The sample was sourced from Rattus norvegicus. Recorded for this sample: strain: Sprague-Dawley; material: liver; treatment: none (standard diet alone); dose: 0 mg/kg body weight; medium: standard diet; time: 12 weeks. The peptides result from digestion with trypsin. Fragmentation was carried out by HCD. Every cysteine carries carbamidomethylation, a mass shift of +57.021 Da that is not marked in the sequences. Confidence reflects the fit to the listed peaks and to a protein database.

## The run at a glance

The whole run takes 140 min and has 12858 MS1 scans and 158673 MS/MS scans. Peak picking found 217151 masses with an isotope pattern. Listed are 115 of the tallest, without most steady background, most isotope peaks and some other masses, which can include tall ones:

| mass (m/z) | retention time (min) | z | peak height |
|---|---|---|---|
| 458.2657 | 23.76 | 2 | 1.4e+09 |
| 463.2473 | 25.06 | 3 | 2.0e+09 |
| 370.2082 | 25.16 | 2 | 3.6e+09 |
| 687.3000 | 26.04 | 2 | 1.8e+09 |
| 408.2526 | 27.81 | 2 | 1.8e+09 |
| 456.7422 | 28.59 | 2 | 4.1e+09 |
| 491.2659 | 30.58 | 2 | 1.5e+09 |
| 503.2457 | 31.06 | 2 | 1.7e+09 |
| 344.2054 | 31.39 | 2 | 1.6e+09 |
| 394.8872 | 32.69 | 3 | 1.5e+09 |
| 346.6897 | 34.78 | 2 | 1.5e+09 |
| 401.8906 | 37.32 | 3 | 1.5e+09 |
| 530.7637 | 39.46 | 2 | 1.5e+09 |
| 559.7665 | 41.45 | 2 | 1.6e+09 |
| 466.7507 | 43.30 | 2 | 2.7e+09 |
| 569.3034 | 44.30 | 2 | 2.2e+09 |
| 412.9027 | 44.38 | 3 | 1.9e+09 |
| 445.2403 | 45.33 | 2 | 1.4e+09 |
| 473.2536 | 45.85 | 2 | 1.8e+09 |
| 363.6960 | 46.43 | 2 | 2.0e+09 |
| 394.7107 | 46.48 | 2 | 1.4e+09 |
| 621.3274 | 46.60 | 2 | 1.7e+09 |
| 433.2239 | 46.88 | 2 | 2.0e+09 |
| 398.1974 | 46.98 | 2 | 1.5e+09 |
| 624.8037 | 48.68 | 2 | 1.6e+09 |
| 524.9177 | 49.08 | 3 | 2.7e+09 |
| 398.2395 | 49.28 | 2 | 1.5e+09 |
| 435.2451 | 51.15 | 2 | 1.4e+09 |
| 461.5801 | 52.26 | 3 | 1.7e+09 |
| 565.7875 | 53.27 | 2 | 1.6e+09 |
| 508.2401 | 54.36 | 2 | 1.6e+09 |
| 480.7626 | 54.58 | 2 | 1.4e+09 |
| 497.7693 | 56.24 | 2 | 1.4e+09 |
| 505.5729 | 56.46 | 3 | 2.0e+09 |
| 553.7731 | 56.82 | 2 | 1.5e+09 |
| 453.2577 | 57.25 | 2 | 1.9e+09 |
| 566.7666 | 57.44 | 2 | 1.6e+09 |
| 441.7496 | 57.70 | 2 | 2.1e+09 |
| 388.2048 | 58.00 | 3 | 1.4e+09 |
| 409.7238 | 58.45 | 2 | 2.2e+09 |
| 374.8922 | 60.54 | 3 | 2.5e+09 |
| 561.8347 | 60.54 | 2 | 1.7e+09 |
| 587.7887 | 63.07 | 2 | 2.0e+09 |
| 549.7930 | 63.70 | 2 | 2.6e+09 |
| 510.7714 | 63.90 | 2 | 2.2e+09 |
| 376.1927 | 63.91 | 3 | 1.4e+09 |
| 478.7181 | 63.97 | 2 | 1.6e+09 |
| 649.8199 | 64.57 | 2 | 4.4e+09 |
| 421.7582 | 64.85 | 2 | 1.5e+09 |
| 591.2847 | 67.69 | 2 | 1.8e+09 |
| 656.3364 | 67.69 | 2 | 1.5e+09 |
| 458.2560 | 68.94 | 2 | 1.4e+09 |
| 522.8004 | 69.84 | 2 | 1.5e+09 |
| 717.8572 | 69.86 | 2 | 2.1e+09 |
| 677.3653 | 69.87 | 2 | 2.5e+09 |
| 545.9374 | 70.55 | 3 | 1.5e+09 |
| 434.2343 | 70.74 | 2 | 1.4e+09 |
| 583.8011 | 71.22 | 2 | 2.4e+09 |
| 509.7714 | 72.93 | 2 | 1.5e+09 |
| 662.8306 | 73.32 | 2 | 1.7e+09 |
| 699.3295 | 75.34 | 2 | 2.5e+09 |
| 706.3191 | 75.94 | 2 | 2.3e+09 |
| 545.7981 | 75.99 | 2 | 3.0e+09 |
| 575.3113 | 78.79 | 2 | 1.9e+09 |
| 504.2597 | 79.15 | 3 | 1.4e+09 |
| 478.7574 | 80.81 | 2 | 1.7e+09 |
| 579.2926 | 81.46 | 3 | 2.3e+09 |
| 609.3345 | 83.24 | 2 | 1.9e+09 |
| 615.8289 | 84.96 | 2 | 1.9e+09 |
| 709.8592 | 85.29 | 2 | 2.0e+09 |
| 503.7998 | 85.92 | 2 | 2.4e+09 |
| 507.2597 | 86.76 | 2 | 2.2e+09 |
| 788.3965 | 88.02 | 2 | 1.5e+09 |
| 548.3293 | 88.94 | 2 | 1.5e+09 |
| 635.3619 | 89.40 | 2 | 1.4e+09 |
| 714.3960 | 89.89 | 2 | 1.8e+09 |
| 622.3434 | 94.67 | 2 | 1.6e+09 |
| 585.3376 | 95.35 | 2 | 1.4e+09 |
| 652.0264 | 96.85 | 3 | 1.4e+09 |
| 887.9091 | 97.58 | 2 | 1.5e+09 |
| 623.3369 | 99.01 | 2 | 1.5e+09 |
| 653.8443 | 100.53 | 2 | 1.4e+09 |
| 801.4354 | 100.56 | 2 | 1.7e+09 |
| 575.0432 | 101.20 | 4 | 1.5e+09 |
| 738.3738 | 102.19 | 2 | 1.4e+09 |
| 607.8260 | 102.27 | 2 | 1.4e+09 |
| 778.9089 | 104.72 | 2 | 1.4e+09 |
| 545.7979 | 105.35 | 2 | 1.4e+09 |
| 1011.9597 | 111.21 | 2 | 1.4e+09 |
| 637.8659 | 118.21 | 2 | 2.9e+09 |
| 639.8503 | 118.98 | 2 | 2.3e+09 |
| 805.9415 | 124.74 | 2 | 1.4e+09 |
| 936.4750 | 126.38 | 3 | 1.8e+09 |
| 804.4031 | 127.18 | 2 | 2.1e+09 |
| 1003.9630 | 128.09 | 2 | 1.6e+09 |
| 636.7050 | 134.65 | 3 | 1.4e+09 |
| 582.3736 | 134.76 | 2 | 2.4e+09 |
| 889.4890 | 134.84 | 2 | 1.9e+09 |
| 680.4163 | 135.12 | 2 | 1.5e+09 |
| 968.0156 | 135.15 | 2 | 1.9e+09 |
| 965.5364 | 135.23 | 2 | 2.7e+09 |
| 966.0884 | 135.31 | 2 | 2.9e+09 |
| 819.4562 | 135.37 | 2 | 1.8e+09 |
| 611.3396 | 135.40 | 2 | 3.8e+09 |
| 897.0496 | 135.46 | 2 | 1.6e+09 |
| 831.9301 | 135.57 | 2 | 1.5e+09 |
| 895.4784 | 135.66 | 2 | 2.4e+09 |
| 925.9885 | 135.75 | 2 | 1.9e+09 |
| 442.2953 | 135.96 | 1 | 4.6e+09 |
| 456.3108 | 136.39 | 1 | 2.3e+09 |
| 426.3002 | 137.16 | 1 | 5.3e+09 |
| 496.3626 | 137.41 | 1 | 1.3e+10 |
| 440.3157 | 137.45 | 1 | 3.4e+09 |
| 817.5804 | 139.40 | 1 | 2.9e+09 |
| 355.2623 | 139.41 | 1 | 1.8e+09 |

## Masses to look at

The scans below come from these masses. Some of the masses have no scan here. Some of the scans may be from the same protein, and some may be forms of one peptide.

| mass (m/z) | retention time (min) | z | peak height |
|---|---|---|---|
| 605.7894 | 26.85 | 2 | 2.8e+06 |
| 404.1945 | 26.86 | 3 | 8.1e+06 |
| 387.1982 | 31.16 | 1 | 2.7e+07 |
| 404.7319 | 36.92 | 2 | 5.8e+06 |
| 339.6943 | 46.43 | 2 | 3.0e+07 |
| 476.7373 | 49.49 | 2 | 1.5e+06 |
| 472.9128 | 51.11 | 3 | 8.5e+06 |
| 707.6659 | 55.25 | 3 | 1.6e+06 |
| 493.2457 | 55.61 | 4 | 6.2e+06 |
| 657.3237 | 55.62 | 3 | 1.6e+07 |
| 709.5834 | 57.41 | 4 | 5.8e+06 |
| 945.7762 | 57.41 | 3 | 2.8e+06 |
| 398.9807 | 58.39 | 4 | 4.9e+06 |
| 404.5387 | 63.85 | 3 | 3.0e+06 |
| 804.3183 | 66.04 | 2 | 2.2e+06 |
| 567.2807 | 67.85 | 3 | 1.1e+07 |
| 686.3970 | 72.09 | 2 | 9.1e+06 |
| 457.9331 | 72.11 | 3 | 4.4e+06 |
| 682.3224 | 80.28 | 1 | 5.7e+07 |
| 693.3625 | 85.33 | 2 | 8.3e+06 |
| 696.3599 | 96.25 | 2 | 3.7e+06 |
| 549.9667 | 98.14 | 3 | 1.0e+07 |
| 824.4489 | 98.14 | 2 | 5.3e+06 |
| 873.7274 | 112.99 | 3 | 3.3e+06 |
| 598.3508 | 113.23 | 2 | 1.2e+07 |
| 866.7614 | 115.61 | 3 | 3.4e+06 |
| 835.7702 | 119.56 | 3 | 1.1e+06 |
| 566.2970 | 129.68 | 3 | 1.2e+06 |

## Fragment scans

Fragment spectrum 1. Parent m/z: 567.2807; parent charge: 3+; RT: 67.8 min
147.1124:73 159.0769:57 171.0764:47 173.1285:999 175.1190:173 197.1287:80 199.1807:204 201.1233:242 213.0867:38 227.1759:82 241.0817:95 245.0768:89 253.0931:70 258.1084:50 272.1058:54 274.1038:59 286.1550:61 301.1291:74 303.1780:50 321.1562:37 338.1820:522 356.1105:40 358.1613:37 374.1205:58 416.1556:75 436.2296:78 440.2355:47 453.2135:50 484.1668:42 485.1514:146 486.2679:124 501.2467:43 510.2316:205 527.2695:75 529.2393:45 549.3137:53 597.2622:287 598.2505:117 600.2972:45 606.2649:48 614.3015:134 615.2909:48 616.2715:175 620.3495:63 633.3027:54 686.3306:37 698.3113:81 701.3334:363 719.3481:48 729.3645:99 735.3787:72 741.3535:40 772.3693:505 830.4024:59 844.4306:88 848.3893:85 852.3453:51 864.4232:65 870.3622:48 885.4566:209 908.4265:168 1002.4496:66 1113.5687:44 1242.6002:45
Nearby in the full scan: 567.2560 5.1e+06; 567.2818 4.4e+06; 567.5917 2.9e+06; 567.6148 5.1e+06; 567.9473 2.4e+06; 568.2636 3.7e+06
Explained peaks:
* 175.1190 = y1
* 303.1780 = y2
* 440.2355 = y3
* 527.2695 = y4
* 614.3015 = y5
* 701.3334 = y6
* 772.3693 = y7
* 885.4566 = y8
* 1113.5687 = y10
* 1242.6002 = y11
* 686.3306 = y12(2+)
* 201.1233 = b2
* 286.1550 = y2-NH3
* 741.3535 = y13-H2O(2+)
* 173.1285 = a2
* 159.0769 = internal-AS
* 199.1807 = internal-LL-CO
* 227.1759 = internal-LL
* 245.0768 = internal-ED
* 258.1084 = internal-QE
* 356.1105 = internal-EED-H2O
* 358.1613 = internal-EDL
* 374.1205 = internal-EED
Assignment: SLQEEDLLASSSHQR [0.99]
From: MIA SH3 domain ER export factor 3 (Mia3, A0ABK0LMS4)
Likely interfering peptide: SLYHDITGDTSGDYR/3 at m/z 567.25, with y2 338.1820, y3 453.2135, b4 501.2467, y4 510.2316, y5 597.2622, b5 616.2715, y6 698.3113, b7 830.4024, y8 870.3622, b9 1002.4496

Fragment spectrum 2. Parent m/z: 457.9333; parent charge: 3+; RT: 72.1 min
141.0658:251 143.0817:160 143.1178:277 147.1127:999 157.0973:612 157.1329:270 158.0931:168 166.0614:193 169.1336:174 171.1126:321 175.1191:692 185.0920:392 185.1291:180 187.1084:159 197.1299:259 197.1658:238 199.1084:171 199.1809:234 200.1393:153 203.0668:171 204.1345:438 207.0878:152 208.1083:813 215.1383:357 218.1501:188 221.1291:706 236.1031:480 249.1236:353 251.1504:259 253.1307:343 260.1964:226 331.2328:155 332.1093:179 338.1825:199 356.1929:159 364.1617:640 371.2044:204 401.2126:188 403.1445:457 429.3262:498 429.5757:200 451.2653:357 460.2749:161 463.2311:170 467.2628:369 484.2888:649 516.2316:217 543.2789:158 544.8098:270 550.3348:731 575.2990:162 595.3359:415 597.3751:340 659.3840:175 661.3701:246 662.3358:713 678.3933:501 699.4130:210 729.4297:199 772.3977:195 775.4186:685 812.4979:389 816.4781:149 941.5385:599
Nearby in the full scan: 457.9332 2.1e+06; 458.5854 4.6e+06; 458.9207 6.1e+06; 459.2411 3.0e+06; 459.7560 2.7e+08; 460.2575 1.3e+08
Explained peaks:
* 147.1127 = y1
* 260.1964 = y2
* 331.2328 = y3
* 460.2749 = y4
* 575.2990 = y5
* 662.3358 = y6
* 775.4186 = y7
* 371.2044 = b3
* 484.2888 = b4
* 597.3751 = b5
* 467.2628 = b4-NH3
* 332.1093 = internal-SDE
* 356.1929 = internal-QNL
* 403.1445 = internal-SDEA
Assignment: KQNLILSDEAIK [0.99]
From: MIA SH3 domain ER export factor 3 (Mia3, A0ABK0LMS4)

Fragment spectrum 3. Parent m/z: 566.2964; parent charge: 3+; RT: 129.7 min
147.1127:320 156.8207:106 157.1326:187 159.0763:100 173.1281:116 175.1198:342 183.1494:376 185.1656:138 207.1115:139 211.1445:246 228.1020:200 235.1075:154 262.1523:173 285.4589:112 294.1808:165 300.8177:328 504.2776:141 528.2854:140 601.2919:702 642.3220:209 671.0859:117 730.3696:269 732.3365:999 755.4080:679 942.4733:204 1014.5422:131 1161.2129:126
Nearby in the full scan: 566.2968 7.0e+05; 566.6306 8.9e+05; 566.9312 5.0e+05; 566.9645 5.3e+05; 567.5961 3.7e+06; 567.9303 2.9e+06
Explained peaks:
* 147.1127 = y1
* 294.1808 = y2
* 528.2854 = y4
* 642.3220 = y5
* 755.4080 = y6
* 601.2919 = b5
* 732.3365 = b6
* 942.4733 = b8
* 173.1281 = a2
* 183.1494 = internal-PI-CO
* 207.1115 = internal-SF-CO
* 211.1445 = internal-PI
* 235.1075 = internal-SF
Assignment: SIREDMPIINSFFK [0.99]
From: MIA SH3 domain ER export factor 3 (Mia3, A0ABK0LMS4)

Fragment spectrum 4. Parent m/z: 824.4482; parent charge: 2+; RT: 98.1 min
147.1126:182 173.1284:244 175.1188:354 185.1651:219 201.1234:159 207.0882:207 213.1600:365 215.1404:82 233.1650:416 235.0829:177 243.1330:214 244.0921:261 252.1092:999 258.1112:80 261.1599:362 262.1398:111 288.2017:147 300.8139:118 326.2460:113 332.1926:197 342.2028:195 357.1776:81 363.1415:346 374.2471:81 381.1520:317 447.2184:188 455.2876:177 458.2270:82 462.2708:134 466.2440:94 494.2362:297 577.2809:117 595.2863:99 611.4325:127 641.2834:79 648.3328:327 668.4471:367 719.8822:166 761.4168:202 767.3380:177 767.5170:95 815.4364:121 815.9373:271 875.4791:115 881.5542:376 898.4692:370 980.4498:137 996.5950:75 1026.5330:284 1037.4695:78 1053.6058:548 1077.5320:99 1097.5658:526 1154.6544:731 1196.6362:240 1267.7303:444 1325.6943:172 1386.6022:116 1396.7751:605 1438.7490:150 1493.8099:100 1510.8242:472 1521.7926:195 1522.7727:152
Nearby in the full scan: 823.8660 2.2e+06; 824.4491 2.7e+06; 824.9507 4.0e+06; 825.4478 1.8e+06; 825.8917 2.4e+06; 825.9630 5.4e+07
Explained peaks:
* 175.1188 = y1
* 288.2017 = y2
* 611.4325 = y5
* 668.4471 = y6
* 767.5170 = y7
* 881.5542 = y8
* 996.5950 = y9
* 1053.6058 = y10
* 1154.6544 = y11
* 1267.7303 = y12
* 1396.7751 = y13
* 1510.8242 = y14
* 252.1092 = b2
* 381.1520 = b3
* 494.2362 = b4
* 595.2863 = b5
* 767.3380 = b7
* 980.4498 = b9
* 1037.4695 = b10
* 1493.8099 = y14-NH3
* 235.0829 = b2-NH3
* 363.1415 = b3-H2O
* 577.2809 = b5-H2O
* 466.2440 = a4
* 815.4364 = parent-H2O(2+)
* 815.9373 = parent-NH3(2+)
* 215.1404 = internal-LT
* 243.1330 = internal-EL
* 244.0921 = internal-NE
* 357.1776 = internal-NEL
* 458.2270 = internal-NELT
Assignment: HNELTGDNVGPLILR [0.99]
From: CDGSH iron-sulfur domain-containing protein 2 (Cisd2, A0ABK0LB68)

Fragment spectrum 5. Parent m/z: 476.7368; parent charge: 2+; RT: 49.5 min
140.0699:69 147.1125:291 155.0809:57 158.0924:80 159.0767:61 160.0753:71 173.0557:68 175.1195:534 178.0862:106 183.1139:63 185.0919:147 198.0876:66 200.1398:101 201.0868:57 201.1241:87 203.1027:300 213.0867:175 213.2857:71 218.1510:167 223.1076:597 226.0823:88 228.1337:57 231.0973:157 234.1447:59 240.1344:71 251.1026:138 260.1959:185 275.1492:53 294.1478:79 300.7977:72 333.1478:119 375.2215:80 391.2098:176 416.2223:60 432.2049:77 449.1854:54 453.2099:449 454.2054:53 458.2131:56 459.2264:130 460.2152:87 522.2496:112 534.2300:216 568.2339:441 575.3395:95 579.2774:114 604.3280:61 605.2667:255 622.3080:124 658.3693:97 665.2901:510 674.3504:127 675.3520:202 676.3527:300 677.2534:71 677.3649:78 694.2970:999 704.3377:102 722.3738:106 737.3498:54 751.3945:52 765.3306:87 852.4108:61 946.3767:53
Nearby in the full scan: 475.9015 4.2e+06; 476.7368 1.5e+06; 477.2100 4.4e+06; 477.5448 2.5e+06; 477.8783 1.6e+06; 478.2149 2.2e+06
Explained peaks:
* 147.1125 = y1
* 260.1959 = y2
* 375.2215 = y3
* 575.3395 = y5
* 722.3738 = y6
* 231.0973 = b2
* 213.0867 = b2-H2O
* 203.1027 = a2
Assignment: TEM[Oxidation]SIDLK [0.75] / other [0.25]
From: MIA SH3 domain ER export factor 3 (Mia3, A0ABK0LMS4), if the peptide is right
Likely interfering peptide: RYAMGDAPDYDR/3 at m/z 477.21, with y1 175.1195, b3 391.2098, y3 453.2099, b4 522.2496, y4 568.2339, y5 665.2901, b6 694.2970, b7 765.3306

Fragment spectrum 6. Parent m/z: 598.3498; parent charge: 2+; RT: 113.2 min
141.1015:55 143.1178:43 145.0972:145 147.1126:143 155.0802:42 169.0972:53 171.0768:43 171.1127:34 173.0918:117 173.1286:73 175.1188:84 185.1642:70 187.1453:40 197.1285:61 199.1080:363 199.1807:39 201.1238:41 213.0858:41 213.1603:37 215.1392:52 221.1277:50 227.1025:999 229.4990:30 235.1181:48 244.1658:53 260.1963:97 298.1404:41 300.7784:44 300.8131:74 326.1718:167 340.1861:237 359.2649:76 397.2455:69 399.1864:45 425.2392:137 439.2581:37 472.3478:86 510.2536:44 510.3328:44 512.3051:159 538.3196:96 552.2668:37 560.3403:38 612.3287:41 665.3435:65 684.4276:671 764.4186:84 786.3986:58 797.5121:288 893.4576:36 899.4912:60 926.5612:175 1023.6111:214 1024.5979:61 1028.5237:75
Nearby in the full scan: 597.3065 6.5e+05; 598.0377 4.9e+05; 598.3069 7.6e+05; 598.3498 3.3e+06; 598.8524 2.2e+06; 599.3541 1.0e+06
Explained peaks:
* 147.1126 = y1
* 260.1963 = y2
* 359.2649 = y3
* 472.3478 = y4
* 684.4276 = y6
* 797.5121 = y7
* 926.5612 = y8
* 1023.6111 = y9
* 512.3051 = y9(2+)
* 173.0918 = b2
* 399.1864 = b4
* 155.0802 = b2-H2O
* 145.0972 = a2
* 326.1718 = internal-IPD
* 340.1861 = internal-PEI
* 425.2392 = internal-PDIV
* 538.3196 = internal-PDIVL
* 552.2668 = internal-PEIPD
Assignment: ATPEIPDIVLK [0.99]
From: MIA SH3 domain ER export factor 3 (Mia3, A0ABK0LMS4)

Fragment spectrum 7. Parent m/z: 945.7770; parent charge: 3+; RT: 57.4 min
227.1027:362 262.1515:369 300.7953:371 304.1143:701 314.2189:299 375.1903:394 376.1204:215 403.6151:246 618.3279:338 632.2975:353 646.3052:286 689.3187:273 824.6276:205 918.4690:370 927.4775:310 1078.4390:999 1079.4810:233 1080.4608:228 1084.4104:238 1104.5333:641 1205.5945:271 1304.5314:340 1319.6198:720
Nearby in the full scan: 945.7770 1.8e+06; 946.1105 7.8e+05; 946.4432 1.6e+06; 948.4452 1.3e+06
Explained peaks:
* 262.1515 = y2
* 618.3279 = y5
* 918.4690 = y8
* 1104.5333 = y10
* 1205.5945 = y11
* 1319.6198 = y12
* 304.1143 = b3
* 646.3052 = b6
* 1078.4390 = b10
* 1304.5314 = b12
* 227.1027 = internal-PE
Assignment: TSDVKDSETDPELVNTGEGKDVQESR [0.90]
From: MIA SH3 domain ER export factor 3 (Mia3, A0ABK0LMS4)

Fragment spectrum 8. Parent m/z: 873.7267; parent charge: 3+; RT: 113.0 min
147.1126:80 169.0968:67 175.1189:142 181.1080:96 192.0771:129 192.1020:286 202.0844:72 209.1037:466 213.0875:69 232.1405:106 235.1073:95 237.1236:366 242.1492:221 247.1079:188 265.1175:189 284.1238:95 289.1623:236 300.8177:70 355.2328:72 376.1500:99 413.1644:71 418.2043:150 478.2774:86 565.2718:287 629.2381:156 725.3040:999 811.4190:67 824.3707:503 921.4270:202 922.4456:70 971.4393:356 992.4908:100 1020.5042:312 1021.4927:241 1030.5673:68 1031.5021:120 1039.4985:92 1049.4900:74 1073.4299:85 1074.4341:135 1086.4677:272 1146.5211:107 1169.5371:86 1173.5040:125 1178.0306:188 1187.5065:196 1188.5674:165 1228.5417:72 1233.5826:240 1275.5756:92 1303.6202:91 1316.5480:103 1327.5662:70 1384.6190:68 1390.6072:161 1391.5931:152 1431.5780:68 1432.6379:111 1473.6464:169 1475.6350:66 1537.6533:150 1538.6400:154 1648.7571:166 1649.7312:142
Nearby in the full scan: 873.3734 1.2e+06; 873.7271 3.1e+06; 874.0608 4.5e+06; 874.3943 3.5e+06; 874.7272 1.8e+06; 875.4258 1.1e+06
Explained peaks:
* 175.1189 = y1
* 232.1405 = y2
* 289.1623 = y3
* 418.2043 = y4
* 565.2718 = y5
* 725.3040 = y6
* 824.3707 = y7
* 971.4393 = y8
* 1086.4677 = y9
* 1187.5065 = y10
* 1316.5480 = y11
* 1431.5780 = y12
* 1178.0306 = y20(2+)
* 1228.5417 = y21(2+)
* 265.1175 = b2
* 921.4270 = b7
* 1020.5042 = b8
* 1303.6202 = b11
* 1432.6379 = b12
* 1648.7571 = b14
* 247.1079 = b2-H2O
* 376.1500 = b3-H2O
* 237.1236 = a2
* 169.0968 = internal-PA
* 284.1238 = internal-PAD
* 413.1644 = internal-PADE
* 629.2381 = internal-PADETD
Assignment: YTEEELRVPADETDFVCFEGGR [0.99]
From: MIA SH3 domain ER export factor 3 (Mia3, A0ABK0LMS4)
Likely interfering peptide: AHM[Oxidation]DEDGYFWFVGR/2 at m/z 873.37, with b2 209.1037, y4 478.2774, y6 811.4190, y8 1031.5021, y10 1275.5756, y11 1390.6072

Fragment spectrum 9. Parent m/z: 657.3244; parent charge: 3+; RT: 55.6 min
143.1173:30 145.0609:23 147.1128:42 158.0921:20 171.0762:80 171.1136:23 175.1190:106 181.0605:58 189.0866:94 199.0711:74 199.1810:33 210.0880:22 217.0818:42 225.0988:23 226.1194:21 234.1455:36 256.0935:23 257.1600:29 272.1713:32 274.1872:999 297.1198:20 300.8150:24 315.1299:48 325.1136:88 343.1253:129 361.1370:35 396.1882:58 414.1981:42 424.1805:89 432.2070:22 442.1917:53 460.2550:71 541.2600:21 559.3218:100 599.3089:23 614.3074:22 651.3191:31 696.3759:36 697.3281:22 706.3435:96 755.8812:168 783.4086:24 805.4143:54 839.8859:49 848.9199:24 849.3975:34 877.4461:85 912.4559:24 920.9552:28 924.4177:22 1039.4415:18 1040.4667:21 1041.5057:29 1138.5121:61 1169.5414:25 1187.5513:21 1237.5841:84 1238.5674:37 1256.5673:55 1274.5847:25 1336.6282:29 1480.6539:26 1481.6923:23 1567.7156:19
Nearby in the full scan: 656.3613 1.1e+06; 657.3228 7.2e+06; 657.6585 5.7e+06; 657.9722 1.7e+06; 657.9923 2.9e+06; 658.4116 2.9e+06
Explained peaks:
* 175.1190 = y1
* 274.1872 = y2
* 460.2550 = y4
* 559.3218 = y5
* 696.3759 = y6
* 783.4086 = y7
* 912.4559 = y8
* 1041.5057 = y9
* 599.3089 = y10(2+)
* 706.3435 = y12(2+)
* 755.8812 = y13(2+)
* 805.4143 = y14(2+)
* 848.9199 = y15(2+)
* 877.4461 = y16(2+)
* 920.9552 = y17(2+)
* 614.3074 = y17(3+)
* 217.0818 = b2
* 361.1370 = b4
* 1187.5513 = b11
* 1274.5847 = b12
* 158.0921 = y1-NH3
* 257.1600 = y2-NH3
* 199.0711 = b2-H2O
* 256.0935 = b3-H2O
* 343.1253 = b4-H2O
* 442.1917 = b5-H2O
* 541.2600 = b6-H2O
* 1169.5414 = b11-H2O
* 1256.5673 = b12-H2O
* 697.3281 = b13-H2O(2+)
* 839.8859 = b16-H2O(2+)
* 189.0866 = a2
* 651.3191 = parent-H2O(3+)
* 143.1173 = internal-VA-CO
* 145.0609 = internal-SG
* 171.1136 = internal-VA
* 225.0988 = internal-SH
Assignment: ESGSVVVDREESHVADVR [0.99]
From: MIA SH3 domain ER export factor 3 (Mia3, A0ABK0LMS4)

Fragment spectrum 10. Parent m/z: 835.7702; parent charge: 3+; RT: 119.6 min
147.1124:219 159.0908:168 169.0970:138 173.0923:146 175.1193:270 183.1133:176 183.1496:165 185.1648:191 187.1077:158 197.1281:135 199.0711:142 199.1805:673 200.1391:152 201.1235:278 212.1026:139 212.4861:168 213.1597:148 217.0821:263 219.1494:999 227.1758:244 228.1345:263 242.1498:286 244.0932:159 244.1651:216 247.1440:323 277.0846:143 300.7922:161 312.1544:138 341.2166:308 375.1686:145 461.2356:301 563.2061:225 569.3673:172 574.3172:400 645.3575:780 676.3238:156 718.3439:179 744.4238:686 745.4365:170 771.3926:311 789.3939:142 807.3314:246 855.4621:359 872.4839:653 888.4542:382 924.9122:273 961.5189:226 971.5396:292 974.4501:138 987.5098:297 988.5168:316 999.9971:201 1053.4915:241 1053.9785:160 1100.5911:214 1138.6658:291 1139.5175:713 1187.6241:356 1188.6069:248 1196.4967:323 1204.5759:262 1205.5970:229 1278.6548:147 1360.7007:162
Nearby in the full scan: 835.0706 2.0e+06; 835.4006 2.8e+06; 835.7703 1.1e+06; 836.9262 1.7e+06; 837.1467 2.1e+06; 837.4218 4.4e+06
Explained peaks:
* 147.1124 = y1
* 461.2356 = y4
* 574.3172 = y5
* 645.3575 = y6
* 744.4238 = y7
* 872.4839 = y8
* 971.5396 = y9
* 1100.5911 = y10
* 1187.6241 = y11
* 569.3673 = b5
* 988.5168 = b9
* 1204.5759 = b11
* 200.1391 = y2-H2O
* 201.1235 = y2-NH3
* 855.4621 = y8-NH3
Assignment: LKDVISM[Oxidation]NASELSEVQVALNEAK as its M+1 isotope [0.99]
From: MIA SH3 domain ER export factor 3 (Mia3, A0ABK0LMS4)

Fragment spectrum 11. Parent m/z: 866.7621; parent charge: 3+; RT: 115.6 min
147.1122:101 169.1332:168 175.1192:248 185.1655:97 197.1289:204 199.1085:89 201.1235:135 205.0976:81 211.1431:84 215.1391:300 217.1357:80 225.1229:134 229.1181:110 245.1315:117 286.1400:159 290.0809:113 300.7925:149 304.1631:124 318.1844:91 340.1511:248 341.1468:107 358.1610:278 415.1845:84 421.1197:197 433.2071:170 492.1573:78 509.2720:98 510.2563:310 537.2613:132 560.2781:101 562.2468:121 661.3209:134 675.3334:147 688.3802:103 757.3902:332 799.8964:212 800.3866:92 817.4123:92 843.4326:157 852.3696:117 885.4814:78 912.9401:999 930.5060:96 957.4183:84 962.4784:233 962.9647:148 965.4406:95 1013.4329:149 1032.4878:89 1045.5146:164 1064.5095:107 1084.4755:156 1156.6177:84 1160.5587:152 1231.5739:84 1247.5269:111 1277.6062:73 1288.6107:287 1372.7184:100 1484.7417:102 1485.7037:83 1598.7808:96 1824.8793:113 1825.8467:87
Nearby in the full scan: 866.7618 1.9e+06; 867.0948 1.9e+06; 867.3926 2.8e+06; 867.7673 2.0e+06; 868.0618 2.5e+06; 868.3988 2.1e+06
Explained peaks:
* 175.1192 = y1
* 304.1631 = y2
* 560.2781 = y4
* 688.3802 = y5
* 817.4123 = y6
* 930.5060 = y7
* 1045.5146 = y8
* 1160.5587 = y9
* 1231.5739 = y10
* 1288.6107 = y11
* 1484.7417 = y13
* 1598.7808 = y15
* 799.8964 = y15(2+)
* 1824.8793 = y17
* 912.9401 = y17(2+)
* 962.4784 = y18(2+)
* 1064.5095 = y20(2+)
* 358.1610 = b3
* 675.3334 = b6
* 800.3866 = y6-NH3
* 225.1229 = b2-H2O
* 340.1511 = b3-H2O
* 510.2563 = b5-H2O
* 215.1391 = a2
* 169.1332 = internal-VP-CO
* 197.1289 = internal-VP
* 201.1235 = internal-ID-CO
* 205.0976 = internal-GF
* 229.1181 = internal-ID
* 286.1400 = internal-DLG
* 318.1844 = internal-LGF
* 341.1468 = internal-PEGG
* 415.1845 = internal-ADDI
* 433.2071 = internal-DLGF
Assignment: EIDLGFVPEGGPVGADDIEKQQER [0.99]
From: MIA SH3 domain ER export factor 3 (Mia3, A0ABK0LMS4)

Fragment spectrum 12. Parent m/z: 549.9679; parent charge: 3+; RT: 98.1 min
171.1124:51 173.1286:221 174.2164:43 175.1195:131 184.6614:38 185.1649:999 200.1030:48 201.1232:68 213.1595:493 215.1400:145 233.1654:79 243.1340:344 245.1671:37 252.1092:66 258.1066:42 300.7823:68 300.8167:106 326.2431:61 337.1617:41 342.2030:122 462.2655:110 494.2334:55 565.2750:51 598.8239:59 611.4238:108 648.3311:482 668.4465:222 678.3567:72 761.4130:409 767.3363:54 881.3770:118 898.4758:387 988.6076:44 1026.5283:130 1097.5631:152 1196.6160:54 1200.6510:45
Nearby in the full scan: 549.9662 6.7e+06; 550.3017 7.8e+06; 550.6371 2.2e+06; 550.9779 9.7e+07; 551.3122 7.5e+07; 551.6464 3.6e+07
Same neutral mass as scan 4, at another charge and at about the same time. The peaks in common include scan 4's b2, b4, b7, y1, y5 and y6.
Explained peaks:
* 175.1195 = y1
* 611.4238 = y5
* 668.4465 = y6
* 252.1092 = b2
* 494.2334 = b4
* 767.3363 = b7
* 881.3770 = b8
Assignment: HNELTGDNVGPLILR [0.90]
From: CDGSH iron-sulfur domain-containing protein 2 (Cisd2, A0ABK0LB68)

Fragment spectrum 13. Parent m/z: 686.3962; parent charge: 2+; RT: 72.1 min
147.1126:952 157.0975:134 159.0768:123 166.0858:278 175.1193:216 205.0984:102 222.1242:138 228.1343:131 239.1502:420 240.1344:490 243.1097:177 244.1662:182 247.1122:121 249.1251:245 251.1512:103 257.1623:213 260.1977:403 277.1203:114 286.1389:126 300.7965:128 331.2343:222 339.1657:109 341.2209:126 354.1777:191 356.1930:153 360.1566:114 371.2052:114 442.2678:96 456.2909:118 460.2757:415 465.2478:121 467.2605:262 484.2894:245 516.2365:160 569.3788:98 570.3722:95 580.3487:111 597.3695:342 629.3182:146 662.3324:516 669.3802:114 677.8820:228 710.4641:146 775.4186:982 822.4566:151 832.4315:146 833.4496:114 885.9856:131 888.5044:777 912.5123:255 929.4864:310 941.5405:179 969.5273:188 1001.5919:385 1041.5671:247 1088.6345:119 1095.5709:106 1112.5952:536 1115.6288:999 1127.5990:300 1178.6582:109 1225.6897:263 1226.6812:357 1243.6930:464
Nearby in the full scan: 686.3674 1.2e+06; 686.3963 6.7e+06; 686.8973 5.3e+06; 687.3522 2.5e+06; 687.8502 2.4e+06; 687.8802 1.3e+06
The same neutral mass as scan 2, at another charge and at about the same time. The peaks in common include that scan's b4, b5, y1, y2, y3, y4, y6 and y7.
Explained peaks:
* 147.1126 = y1
* 260.1977 = y2
* 331.2343 = y3
* 460.2757 = y4
* 662.3324 = y6
* 775.4186 = y7
* 888.5044 = y8
* 1001.5919 = y9
* 1115.6288 = y10
* 1243.6930 = y11
* 257.1623 = b2
* 371.2052 = b3
* 484.2894 = b4
* 597.3695 = b5
* 710.4641 = b6
* 912.5123 = b8
* 1041.5671 = b9
* 1112.5952 = b10
* 1225.6897 = b11
* 442.2678 = y4-H2O
* 1226.6812 = y11-NH3
* 239.1502 = b2-H2O
* 240.1344 = b2-NH3
* 354.1777 = b3-NH3
* 467.2605 = b4-NH3
* 580.3487 = b5-NH3
* 1095.5709 = b10-NH3
* 456.2909 = a4
* 569.3788 = a5
* 677.8820 = parent-NH3(2+)
* 228.1343 = internal-NL
* 243.1097 = internal-QN
* 341.2209 = internal-NLI
* 356.1930 = internal-QNL
Assignment: KQNLILSDEAIK [0.99]
From: MIA SH3 domain ER export factor 3 (Mia3, A0ABK0LMS4)

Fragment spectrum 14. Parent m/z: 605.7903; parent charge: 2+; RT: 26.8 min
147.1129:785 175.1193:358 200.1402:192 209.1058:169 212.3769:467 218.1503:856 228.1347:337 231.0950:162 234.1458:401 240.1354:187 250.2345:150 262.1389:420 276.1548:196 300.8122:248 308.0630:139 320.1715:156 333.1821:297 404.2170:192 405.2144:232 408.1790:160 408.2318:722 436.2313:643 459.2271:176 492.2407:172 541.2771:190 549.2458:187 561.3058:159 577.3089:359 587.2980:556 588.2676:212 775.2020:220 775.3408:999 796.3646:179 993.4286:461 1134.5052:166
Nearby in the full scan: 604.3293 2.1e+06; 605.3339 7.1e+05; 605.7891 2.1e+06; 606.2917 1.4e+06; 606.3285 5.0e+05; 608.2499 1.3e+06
Explained peaks:
* 147.1129 = y1
* 218.1503 = y2
* 775.3408 = y7
* 228.1347 = b3
* 436.2313 = b5
* 993.4286 = b10
* 200.1402 = a3
* 209.1058 = internal-AH
Assignment: GGLAHPESEDAK [0.99]
From: MIA SH3 domain ER export factor 3 (Mia3, A0ABK0LMS4)

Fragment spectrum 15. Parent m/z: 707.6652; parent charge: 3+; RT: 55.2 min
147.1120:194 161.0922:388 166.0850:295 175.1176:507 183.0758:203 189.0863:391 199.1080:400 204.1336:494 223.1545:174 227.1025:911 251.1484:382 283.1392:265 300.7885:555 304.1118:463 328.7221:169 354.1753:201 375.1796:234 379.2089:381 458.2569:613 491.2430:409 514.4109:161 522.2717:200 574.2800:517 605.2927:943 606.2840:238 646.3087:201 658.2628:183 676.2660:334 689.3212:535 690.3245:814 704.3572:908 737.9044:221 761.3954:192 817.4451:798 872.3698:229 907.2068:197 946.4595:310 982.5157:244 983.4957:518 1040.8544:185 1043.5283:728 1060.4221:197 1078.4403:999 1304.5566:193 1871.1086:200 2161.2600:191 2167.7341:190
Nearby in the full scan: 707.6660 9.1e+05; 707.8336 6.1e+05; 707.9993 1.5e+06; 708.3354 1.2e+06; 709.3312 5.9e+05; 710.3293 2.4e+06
Against scan 7, this peptide measures about 714.34 Da lighter. The peaks in common include that scan's b3, b6, b10 and b12. Shifted by that mass: scan 7's y8 to 204.1336 (y2 here), y12 to 605.2927 (y6 here).
Explained peaks:
* 147.1120 = y1
* 204.1336 = y2
* 491.2430 = y5
* 605.2927 = y6
* 704.3572 = y7
* 817.4451 = y8
* 1043.5283 = y10
* 522.2717 = y10(2+)
* 189.0863 = b2
* 304.1118 = b3
* 646.3087 = b6
* 1078.4403 = b10
* 1304.5566 = b12
* 1060.4221 = b10-H2O
* 161.0922 = a2
* 199.1080 = internal-PE-CO
* 227.1025 = internal-PE
Assignment: TSDVKDSETDPELVNTGEGK [0.99]
From: MIA SH3 domain ER export factor 3 (Mia3, A0ABK0LMS4)

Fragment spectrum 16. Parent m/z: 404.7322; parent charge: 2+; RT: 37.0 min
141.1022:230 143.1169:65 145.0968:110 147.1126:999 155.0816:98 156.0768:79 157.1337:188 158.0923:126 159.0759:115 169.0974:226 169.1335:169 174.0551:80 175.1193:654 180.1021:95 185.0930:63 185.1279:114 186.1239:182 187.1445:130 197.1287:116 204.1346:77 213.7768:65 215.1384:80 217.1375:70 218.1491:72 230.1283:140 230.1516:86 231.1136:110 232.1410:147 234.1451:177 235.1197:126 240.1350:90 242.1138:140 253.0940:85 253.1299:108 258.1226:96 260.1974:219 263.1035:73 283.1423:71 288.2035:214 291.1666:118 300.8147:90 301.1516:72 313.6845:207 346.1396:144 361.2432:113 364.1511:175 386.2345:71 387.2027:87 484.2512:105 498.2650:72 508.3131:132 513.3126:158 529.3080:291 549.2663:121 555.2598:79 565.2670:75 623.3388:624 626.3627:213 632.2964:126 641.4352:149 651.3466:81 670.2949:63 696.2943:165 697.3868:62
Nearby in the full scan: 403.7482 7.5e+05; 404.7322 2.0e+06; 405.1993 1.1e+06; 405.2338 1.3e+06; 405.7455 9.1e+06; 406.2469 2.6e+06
Explained peaks:
* 147.1126 = y1
* 260.1974 = y2
* 361.2432 = y3
* 508.3131 = y4
* 623.3388 = y5
* 186.1239 = b2
* 301.1516 = b3
* 549.2663 = b5
* 169.0974 = b2-NH3
* 283.1423 = b3-H2O
* 346.1396 = internal-DFT-H2O
* 364.1511 = internal-DFT
Assignment: GKDFTLK [0.98]
From: MIA SH3 domain ER export factor 3 (Mia3, A0ABK0LMS4)

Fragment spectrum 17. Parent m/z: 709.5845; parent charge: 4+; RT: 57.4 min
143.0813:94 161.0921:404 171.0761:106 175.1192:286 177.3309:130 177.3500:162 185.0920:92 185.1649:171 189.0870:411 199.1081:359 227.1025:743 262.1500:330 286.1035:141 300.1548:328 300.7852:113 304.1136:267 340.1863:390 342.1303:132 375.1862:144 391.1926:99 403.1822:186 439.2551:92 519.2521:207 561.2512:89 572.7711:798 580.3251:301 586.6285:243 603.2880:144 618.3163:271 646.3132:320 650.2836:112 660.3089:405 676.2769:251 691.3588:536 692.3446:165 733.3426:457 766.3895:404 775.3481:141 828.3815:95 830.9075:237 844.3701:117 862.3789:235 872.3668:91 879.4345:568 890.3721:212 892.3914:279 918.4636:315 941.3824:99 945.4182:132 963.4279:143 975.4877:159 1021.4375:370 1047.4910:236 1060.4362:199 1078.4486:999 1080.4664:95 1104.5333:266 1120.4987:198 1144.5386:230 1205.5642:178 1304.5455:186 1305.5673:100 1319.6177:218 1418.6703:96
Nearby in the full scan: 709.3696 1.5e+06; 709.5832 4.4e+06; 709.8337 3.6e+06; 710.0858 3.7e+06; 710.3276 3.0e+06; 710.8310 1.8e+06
The same neutral mass as scan 7, at another charge and at about the same time. Recurring here: that scan's b6, b10, b12, y2, y5, y8, y10 and y12.
Explained peaks:
* 175.1192 = y1
* 262.1500 = y2
* 391.1926 = y3
* 519.2521 = y4
* 618.3163 = y5
* 918.4636 = y8
* 1047.4910 = y9
* 1104.5333 = y10
* 1205.5642 = y11
* 603.2880 = y11(2+)
* 1319.6177 = y12
* 660.3089 = y12(2+)
* 1418.6703 = y13
* 766.3895 = y14(2+)
* 830.9075 = y15(2+)
* 879.4345 = y16(2+)
* 586.6285 = y16(3+)
* 189.0870 = b2
* 304.1136 = b3
* 403.1822 = b4
* 646.3132 = b6
* 733.3426 = b7
* 862.3789 = b8
* 963.4279 = b9
* 1078.4486 = b10
* 1304.5455 = b12
* 171.0761 = b2-H2O
* 286.1035 = b3-H2O
* 844.3701 = b8-H2O
* 945.4182 = b9-H2O
* 1060.4362 = b10-H2O
* 161.0921 = a2
* 375.1862 = a4
* 199.1081 = internal-PE-CO
* 227.1025 = internal-PE
* 340.1863 = internal-PEL
* 342.1303 = internal-DPE
* 439.2551 = internal-PELV
Assignment: TSDVKDSETDPELVNTGEGKDVQESR [0.99]
From: MIA SH3 domain ER export factor 3 (Mia3, A0ABK0LMS4)

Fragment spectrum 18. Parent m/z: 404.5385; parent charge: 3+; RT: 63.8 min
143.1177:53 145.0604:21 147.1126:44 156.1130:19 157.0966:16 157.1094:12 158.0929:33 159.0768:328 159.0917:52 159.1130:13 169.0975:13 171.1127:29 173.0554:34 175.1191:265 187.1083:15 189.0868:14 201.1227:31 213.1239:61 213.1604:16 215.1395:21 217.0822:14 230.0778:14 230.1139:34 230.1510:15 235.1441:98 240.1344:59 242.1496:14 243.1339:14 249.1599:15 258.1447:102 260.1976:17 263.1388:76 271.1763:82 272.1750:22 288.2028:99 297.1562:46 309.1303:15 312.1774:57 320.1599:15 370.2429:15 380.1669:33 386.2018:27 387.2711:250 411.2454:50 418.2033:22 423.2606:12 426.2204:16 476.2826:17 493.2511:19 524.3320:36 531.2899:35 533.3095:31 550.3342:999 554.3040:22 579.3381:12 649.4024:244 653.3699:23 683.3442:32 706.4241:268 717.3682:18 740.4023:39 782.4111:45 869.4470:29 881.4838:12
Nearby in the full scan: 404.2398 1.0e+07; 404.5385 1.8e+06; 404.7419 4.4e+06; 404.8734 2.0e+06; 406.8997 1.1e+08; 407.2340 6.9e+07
Explained peaks:
* 175.1191 = y1
* 312.1774 = y2
* 411.2454 = y3
* 524.3320 = y4
* 653.3699 = y5
* 740.4023 = y6
* 869.4470 = y7
* 173.0554 = b2
* 230.0778 = b3
* 157.1094 = y1-H2O
* 158.0929 = y1-NH3
* 426.2204 = y7-H2O(2+)
* 145.0604 = a2
Assignment: GDGLESELVHR [0.90]
From: MIA SH3 domain ER export factor 3 (Mia3, A0ABK0LMS4)
Likely interfering peptide: TGVYVLR/2 at m/z 404.24, with b2 159.0768, b3 258.1447, y2 288.2028, y3 387.2711, y4 550.3342, y5 649.4024, y6 706.4241

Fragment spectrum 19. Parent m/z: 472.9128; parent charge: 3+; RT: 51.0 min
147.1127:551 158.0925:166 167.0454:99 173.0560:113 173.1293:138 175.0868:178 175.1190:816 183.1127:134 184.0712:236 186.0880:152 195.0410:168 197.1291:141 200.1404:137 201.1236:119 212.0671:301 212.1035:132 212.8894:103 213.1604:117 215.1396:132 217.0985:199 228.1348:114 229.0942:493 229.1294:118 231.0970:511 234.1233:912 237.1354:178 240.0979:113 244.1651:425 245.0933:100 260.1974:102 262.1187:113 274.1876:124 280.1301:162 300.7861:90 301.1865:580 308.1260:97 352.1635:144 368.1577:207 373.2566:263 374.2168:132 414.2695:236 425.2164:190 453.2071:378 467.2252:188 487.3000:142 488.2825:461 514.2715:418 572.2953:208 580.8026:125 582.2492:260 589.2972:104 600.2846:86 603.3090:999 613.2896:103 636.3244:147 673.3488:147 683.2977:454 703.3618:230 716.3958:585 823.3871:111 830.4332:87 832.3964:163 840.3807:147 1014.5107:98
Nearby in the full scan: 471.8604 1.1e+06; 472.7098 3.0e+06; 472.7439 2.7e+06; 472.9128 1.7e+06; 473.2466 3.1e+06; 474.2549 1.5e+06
Explained peaks:
* 147.1127 = y1
* 260.1974 = y2
* 414.2695 = y4
* 580.8026 = y10(2+)
* 673.3488 = y12(2+)
* 572.2953 = y10-NH3(2+)
* 636.3244 = y11-NH3(2+)
* 240.0979 = b3-NH3
* 368.1577 = b4-NH3
* 229.1294 = a3
Assignment: AGQQEGFREPGLK [0.90]
From: MIA SH3 domain ER export factor 3 (Mia3, A0ABK0LMS4)

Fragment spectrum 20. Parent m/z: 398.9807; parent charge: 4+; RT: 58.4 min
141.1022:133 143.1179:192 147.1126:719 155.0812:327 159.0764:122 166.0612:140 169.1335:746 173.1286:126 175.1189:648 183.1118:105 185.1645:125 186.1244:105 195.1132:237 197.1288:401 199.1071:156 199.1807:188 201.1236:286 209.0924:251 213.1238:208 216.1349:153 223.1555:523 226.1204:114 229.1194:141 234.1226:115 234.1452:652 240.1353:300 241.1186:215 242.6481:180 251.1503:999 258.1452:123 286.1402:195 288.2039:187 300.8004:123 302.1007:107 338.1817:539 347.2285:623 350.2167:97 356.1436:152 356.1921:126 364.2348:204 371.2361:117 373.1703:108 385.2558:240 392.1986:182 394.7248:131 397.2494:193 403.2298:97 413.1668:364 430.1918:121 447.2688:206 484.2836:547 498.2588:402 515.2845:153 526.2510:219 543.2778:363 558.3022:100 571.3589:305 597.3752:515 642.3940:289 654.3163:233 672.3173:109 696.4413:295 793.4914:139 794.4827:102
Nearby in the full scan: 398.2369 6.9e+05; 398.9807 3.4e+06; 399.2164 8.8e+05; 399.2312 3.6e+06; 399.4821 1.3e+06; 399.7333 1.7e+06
Explained peaks:
* 147.1126 = y1
* 234.1452 = y2
* 347.2285 = y3
* 484.2836 = y4
* 242.6481 = y4(2+)
* 597.3752 = y5
* 696.4413 = y6
* 793.4914 = y7
* 397.2494 = y7(2+)
* 258.1452 = b2
* 373.1703 = b3
* 430.1918 = b4
* 543.2778 = b5
* 216.1349 = y2-H2O
* 240.1353 = b2-H2O
* 241.1186 = b2-NH3
* 356.1436 = b3-NH3
* 413.1668 = b4-NH3
* 526.2510 = b5-NH3
* 392.1986 = b7-NH3(2+)
* 515.2845 = a5
* 394.7248 = parent-NH3(4+)
* 286.1402 = internal-N[Deamidated]GL
* 302.1007 = internal-EN[Deamidated]G
* 338.1817 = internal-HIS
* 350.2167 = internal-VIH
* 364.2348 = internal-IHI
* 447.2688 = internal-PVIH
Assignment: KEN[Deamidated]GLKEPVIHISK [0.98]
From: MIA SH3 domain ER export factor 3 (Mia3, A0ABK0LMS4)

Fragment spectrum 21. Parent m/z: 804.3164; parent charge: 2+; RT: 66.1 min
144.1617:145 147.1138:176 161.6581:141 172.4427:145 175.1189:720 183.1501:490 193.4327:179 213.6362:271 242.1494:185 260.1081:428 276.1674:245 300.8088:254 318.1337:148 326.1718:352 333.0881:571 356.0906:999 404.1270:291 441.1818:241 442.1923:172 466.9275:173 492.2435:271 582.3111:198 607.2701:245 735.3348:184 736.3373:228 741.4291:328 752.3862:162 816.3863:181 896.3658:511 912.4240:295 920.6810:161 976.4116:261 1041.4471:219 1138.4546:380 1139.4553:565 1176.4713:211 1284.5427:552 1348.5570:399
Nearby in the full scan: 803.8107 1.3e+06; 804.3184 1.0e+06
Explained peaks:
* 175.1189 = y1
* 582.3111 = y4
* 816.3863 = y6
* 976.4116 = y7
* 1176.4713 = y9
* 1348.5570 = y11
* 260.1081 = b2
* 752.3862 = y6-CH4SO
* 1284.5427 = y11-CH4SO
* 333.0881 = internal-CGD
* 404.1270 = internal-CGDA
Assignment: VCGDAECSM[Oxidation]LMYR [0.95]
From: MIA SH3 domain ER export factor 3 (Mia3, A0ABK0LMS4)

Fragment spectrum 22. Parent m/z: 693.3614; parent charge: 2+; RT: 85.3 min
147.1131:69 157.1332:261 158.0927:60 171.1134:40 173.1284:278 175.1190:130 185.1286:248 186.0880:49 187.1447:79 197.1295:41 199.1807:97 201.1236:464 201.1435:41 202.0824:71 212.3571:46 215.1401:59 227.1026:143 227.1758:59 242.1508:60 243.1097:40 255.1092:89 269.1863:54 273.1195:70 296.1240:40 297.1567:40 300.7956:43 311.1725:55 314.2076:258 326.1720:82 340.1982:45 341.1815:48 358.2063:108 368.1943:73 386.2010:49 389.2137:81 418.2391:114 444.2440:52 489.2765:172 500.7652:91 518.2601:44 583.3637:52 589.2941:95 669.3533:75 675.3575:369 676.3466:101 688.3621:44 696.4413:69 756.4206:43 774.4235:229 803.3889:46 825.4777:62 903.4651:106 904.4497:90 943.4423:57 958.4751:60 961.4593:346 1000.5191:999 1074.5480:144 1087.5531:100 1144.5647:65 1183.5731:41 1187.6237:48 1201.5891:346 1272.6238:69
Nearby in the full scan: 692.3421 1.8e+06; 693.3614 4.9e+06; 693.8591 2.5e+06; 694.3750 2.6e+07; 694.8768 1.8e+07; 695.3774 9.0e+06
Explained peaks:
* 175.1190 = y1
* 418.2391 = y4
* 489.2765 = y5
* 675.3575 = y6
* 774.4235 = y7
* 903.4651 = y8
* 1000.5191 = y9
* 500.7652 = y9(2+)
* 1087.5531 = y10
* 1144.5647 = y11
* 1201.5891 = y12
* 1272.6238 = y13
* 185.1286 = b2
* 242.1508 = b3
* 386.2010 = b5
* 158.0927 = y1-NH3
* 756.4206 = y7-H2O
* 1183.5731 = y12-H2O
* 368.1943 = b5-H2O
* 157.1332 = a2
* 358.2063 = a5
* 186.0880 = internal-AGG
* 202.0824 = internal-GGS
* 227.1026 = internal-PE
* 273.1195 = internal-AGGS
* 326.1720 = internal-PEV
Assignment: LAGGSPEVWAGSVR [0.99]
From: MIA SH3 domain ER export factor 3 (Mia3, A0ABK0LMS4)

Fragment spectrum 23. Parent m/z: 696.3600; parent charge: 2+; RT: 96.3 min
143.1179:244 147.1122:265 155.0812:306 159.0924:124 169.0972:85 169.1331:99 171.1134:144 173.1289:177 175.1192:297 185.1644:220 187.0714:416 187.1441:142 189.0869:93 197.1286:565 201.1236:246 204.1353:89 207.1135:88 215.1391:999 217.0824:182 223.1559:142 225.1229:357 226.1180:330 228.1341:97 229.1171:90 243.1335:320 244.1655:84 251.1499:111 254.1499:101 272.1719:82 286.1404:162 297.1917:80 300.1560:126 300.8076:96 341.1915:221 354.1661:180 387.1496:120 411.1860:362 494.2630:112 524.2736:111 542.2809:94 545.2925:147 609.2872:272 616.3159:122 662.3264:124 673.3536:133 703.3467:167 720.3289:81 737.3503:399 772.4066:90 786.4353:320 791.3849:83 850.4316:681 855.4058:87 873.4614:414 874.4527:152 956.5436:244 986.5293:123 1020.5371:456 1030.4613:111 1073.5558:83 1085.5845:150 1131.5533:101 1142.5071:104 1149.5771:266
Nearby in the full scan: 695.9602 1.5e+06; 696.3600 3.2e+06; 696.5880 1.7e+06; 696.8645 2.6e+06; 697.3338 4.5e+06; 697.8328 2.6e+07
Explained peaks:
* 147.1122 = y1
* 494.2630 = y4
* 609.2872 = y5
* 737.3503 = y6
* 850.4316 = y7
* 1020.5371 = y9
* 1149.5771 = y10
* 243.1335 = b2
* 542.2809 = b5
* 545.2925 = y5-CH4SO
* 673.3536 = y6-CH4SO
* 786.4353 = y7-CH4SO
* 956.5436 = y9-CH4SO
* 1085.5845 = y10-CH4SO
* 225.1229 = b2-H2O
* 354.1661 = b3-H2O
* 411.1860 = b4-H2O
* 524.2736 = b5-H2O
* 215.1391 = a2
* 300.1560 = internal-LEG
Assignment: ELEGLLQDM[Oxidation]SIK [0.99]
From: MIA SH3 domain ER export factor 3 (Mia3, A0ABK0LMS4)

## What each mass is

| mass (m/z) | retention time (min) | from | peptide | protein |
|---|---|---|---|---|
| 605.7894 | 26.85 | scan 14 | GGLAHPESEDAK | Mia3 |
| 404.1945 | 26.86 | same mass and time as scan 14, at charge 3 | GGLAHPESEDAK | Mia3 |
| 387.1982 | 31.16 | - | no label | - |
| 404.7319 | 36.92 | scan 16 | GKDFTLK | Mia3 |
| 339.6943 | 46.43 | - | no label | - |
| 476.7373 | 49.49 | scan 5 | TEM[Oxidation]SIDLK (uncertain) | Mia3, if the peptide is right |
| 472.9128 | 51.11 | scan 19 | AGQQEGFREPGLK | Mia3 |
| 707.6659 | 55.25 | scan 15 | TSDVKDSETDPELVNTGEGK | Mia3 |
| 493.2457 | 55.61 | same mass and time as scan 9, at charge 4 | ESGSVVVDREESHVADVR | Mia3 |
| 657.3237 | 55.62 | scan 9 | ESGSVVVDREESHVADVR | Mia3 |
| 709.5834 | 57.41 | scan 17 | TSDVKDSETDPELVNTGEGKDVQESR | Mia3 |
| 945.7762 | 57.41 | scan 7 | TSDVKDSETDPELVNTGEGKDVQESR | Mia3 |
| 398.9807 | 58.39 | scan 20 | KEN[Deamidated]GLKEPVIHISK | Mia3 |
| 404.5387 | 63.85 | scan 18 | GDGLESELVHR | Mia3 |
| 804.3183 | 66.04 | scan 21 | VCGDAECSM[Oxidation]LMYR | Mia3 |
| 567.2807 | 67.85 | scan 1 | SLQEEDLLASSSHQR | Mia3 |
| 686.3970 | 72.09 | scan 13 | KQNLILSDEAIK | Mia3 |
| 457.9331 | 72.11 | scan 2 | KQNLILSDEAIK | Mia3 |
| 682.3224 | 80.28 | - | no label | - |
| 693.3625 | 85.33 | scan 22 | LAGGSPEVWAGSVR | Mia3 |
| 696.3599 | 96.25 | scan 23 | ELEGLLQDM[Oxidation]SIK | Mia3 |
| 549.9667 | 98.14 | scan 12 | HNELTGDNVGPLILR | Cisd2 |
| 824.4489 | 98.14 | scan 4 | HNELTGDNVGPLILR | Cisd2 |
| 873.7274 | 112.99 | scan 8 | YTEEELRVPADETDFVCFEGGR | Mia3 |
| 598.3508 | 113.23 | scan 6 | ATPEIPDIVLK | Mia3 |
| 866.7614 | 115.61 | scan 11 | EIDLGFVPEGGPVGADDIEKQQER | Mia3 |
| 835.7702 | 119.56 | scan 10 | LKDVISM[Oxidation]NASELSEVQVALNEAK as its M+1 isotope | Mia3 |
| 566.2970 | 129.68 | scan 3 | SIREDMPIINSFFK | Mia3 |

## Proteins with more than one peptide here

- Scans 1, 2, 3, 6, 7, 8, 9, 10, 11, 13, 14, 15, 16, 17, 18, 19, 20, 21, 22 and 23: 18 peptides of MIA SH3 domain ER export factor 3 (Mia3, A0ABK0LMS4). These scans cover residues 37-49, 78-91, 108-129, 402-416, 441-478, 501-507, 513-526, 539-549, 594-606, 790-807, 894-918, 935-946, 1126-1149, 1319-1330 and 1380-1402 of its 1968 residues. Scan 5 may belong here too.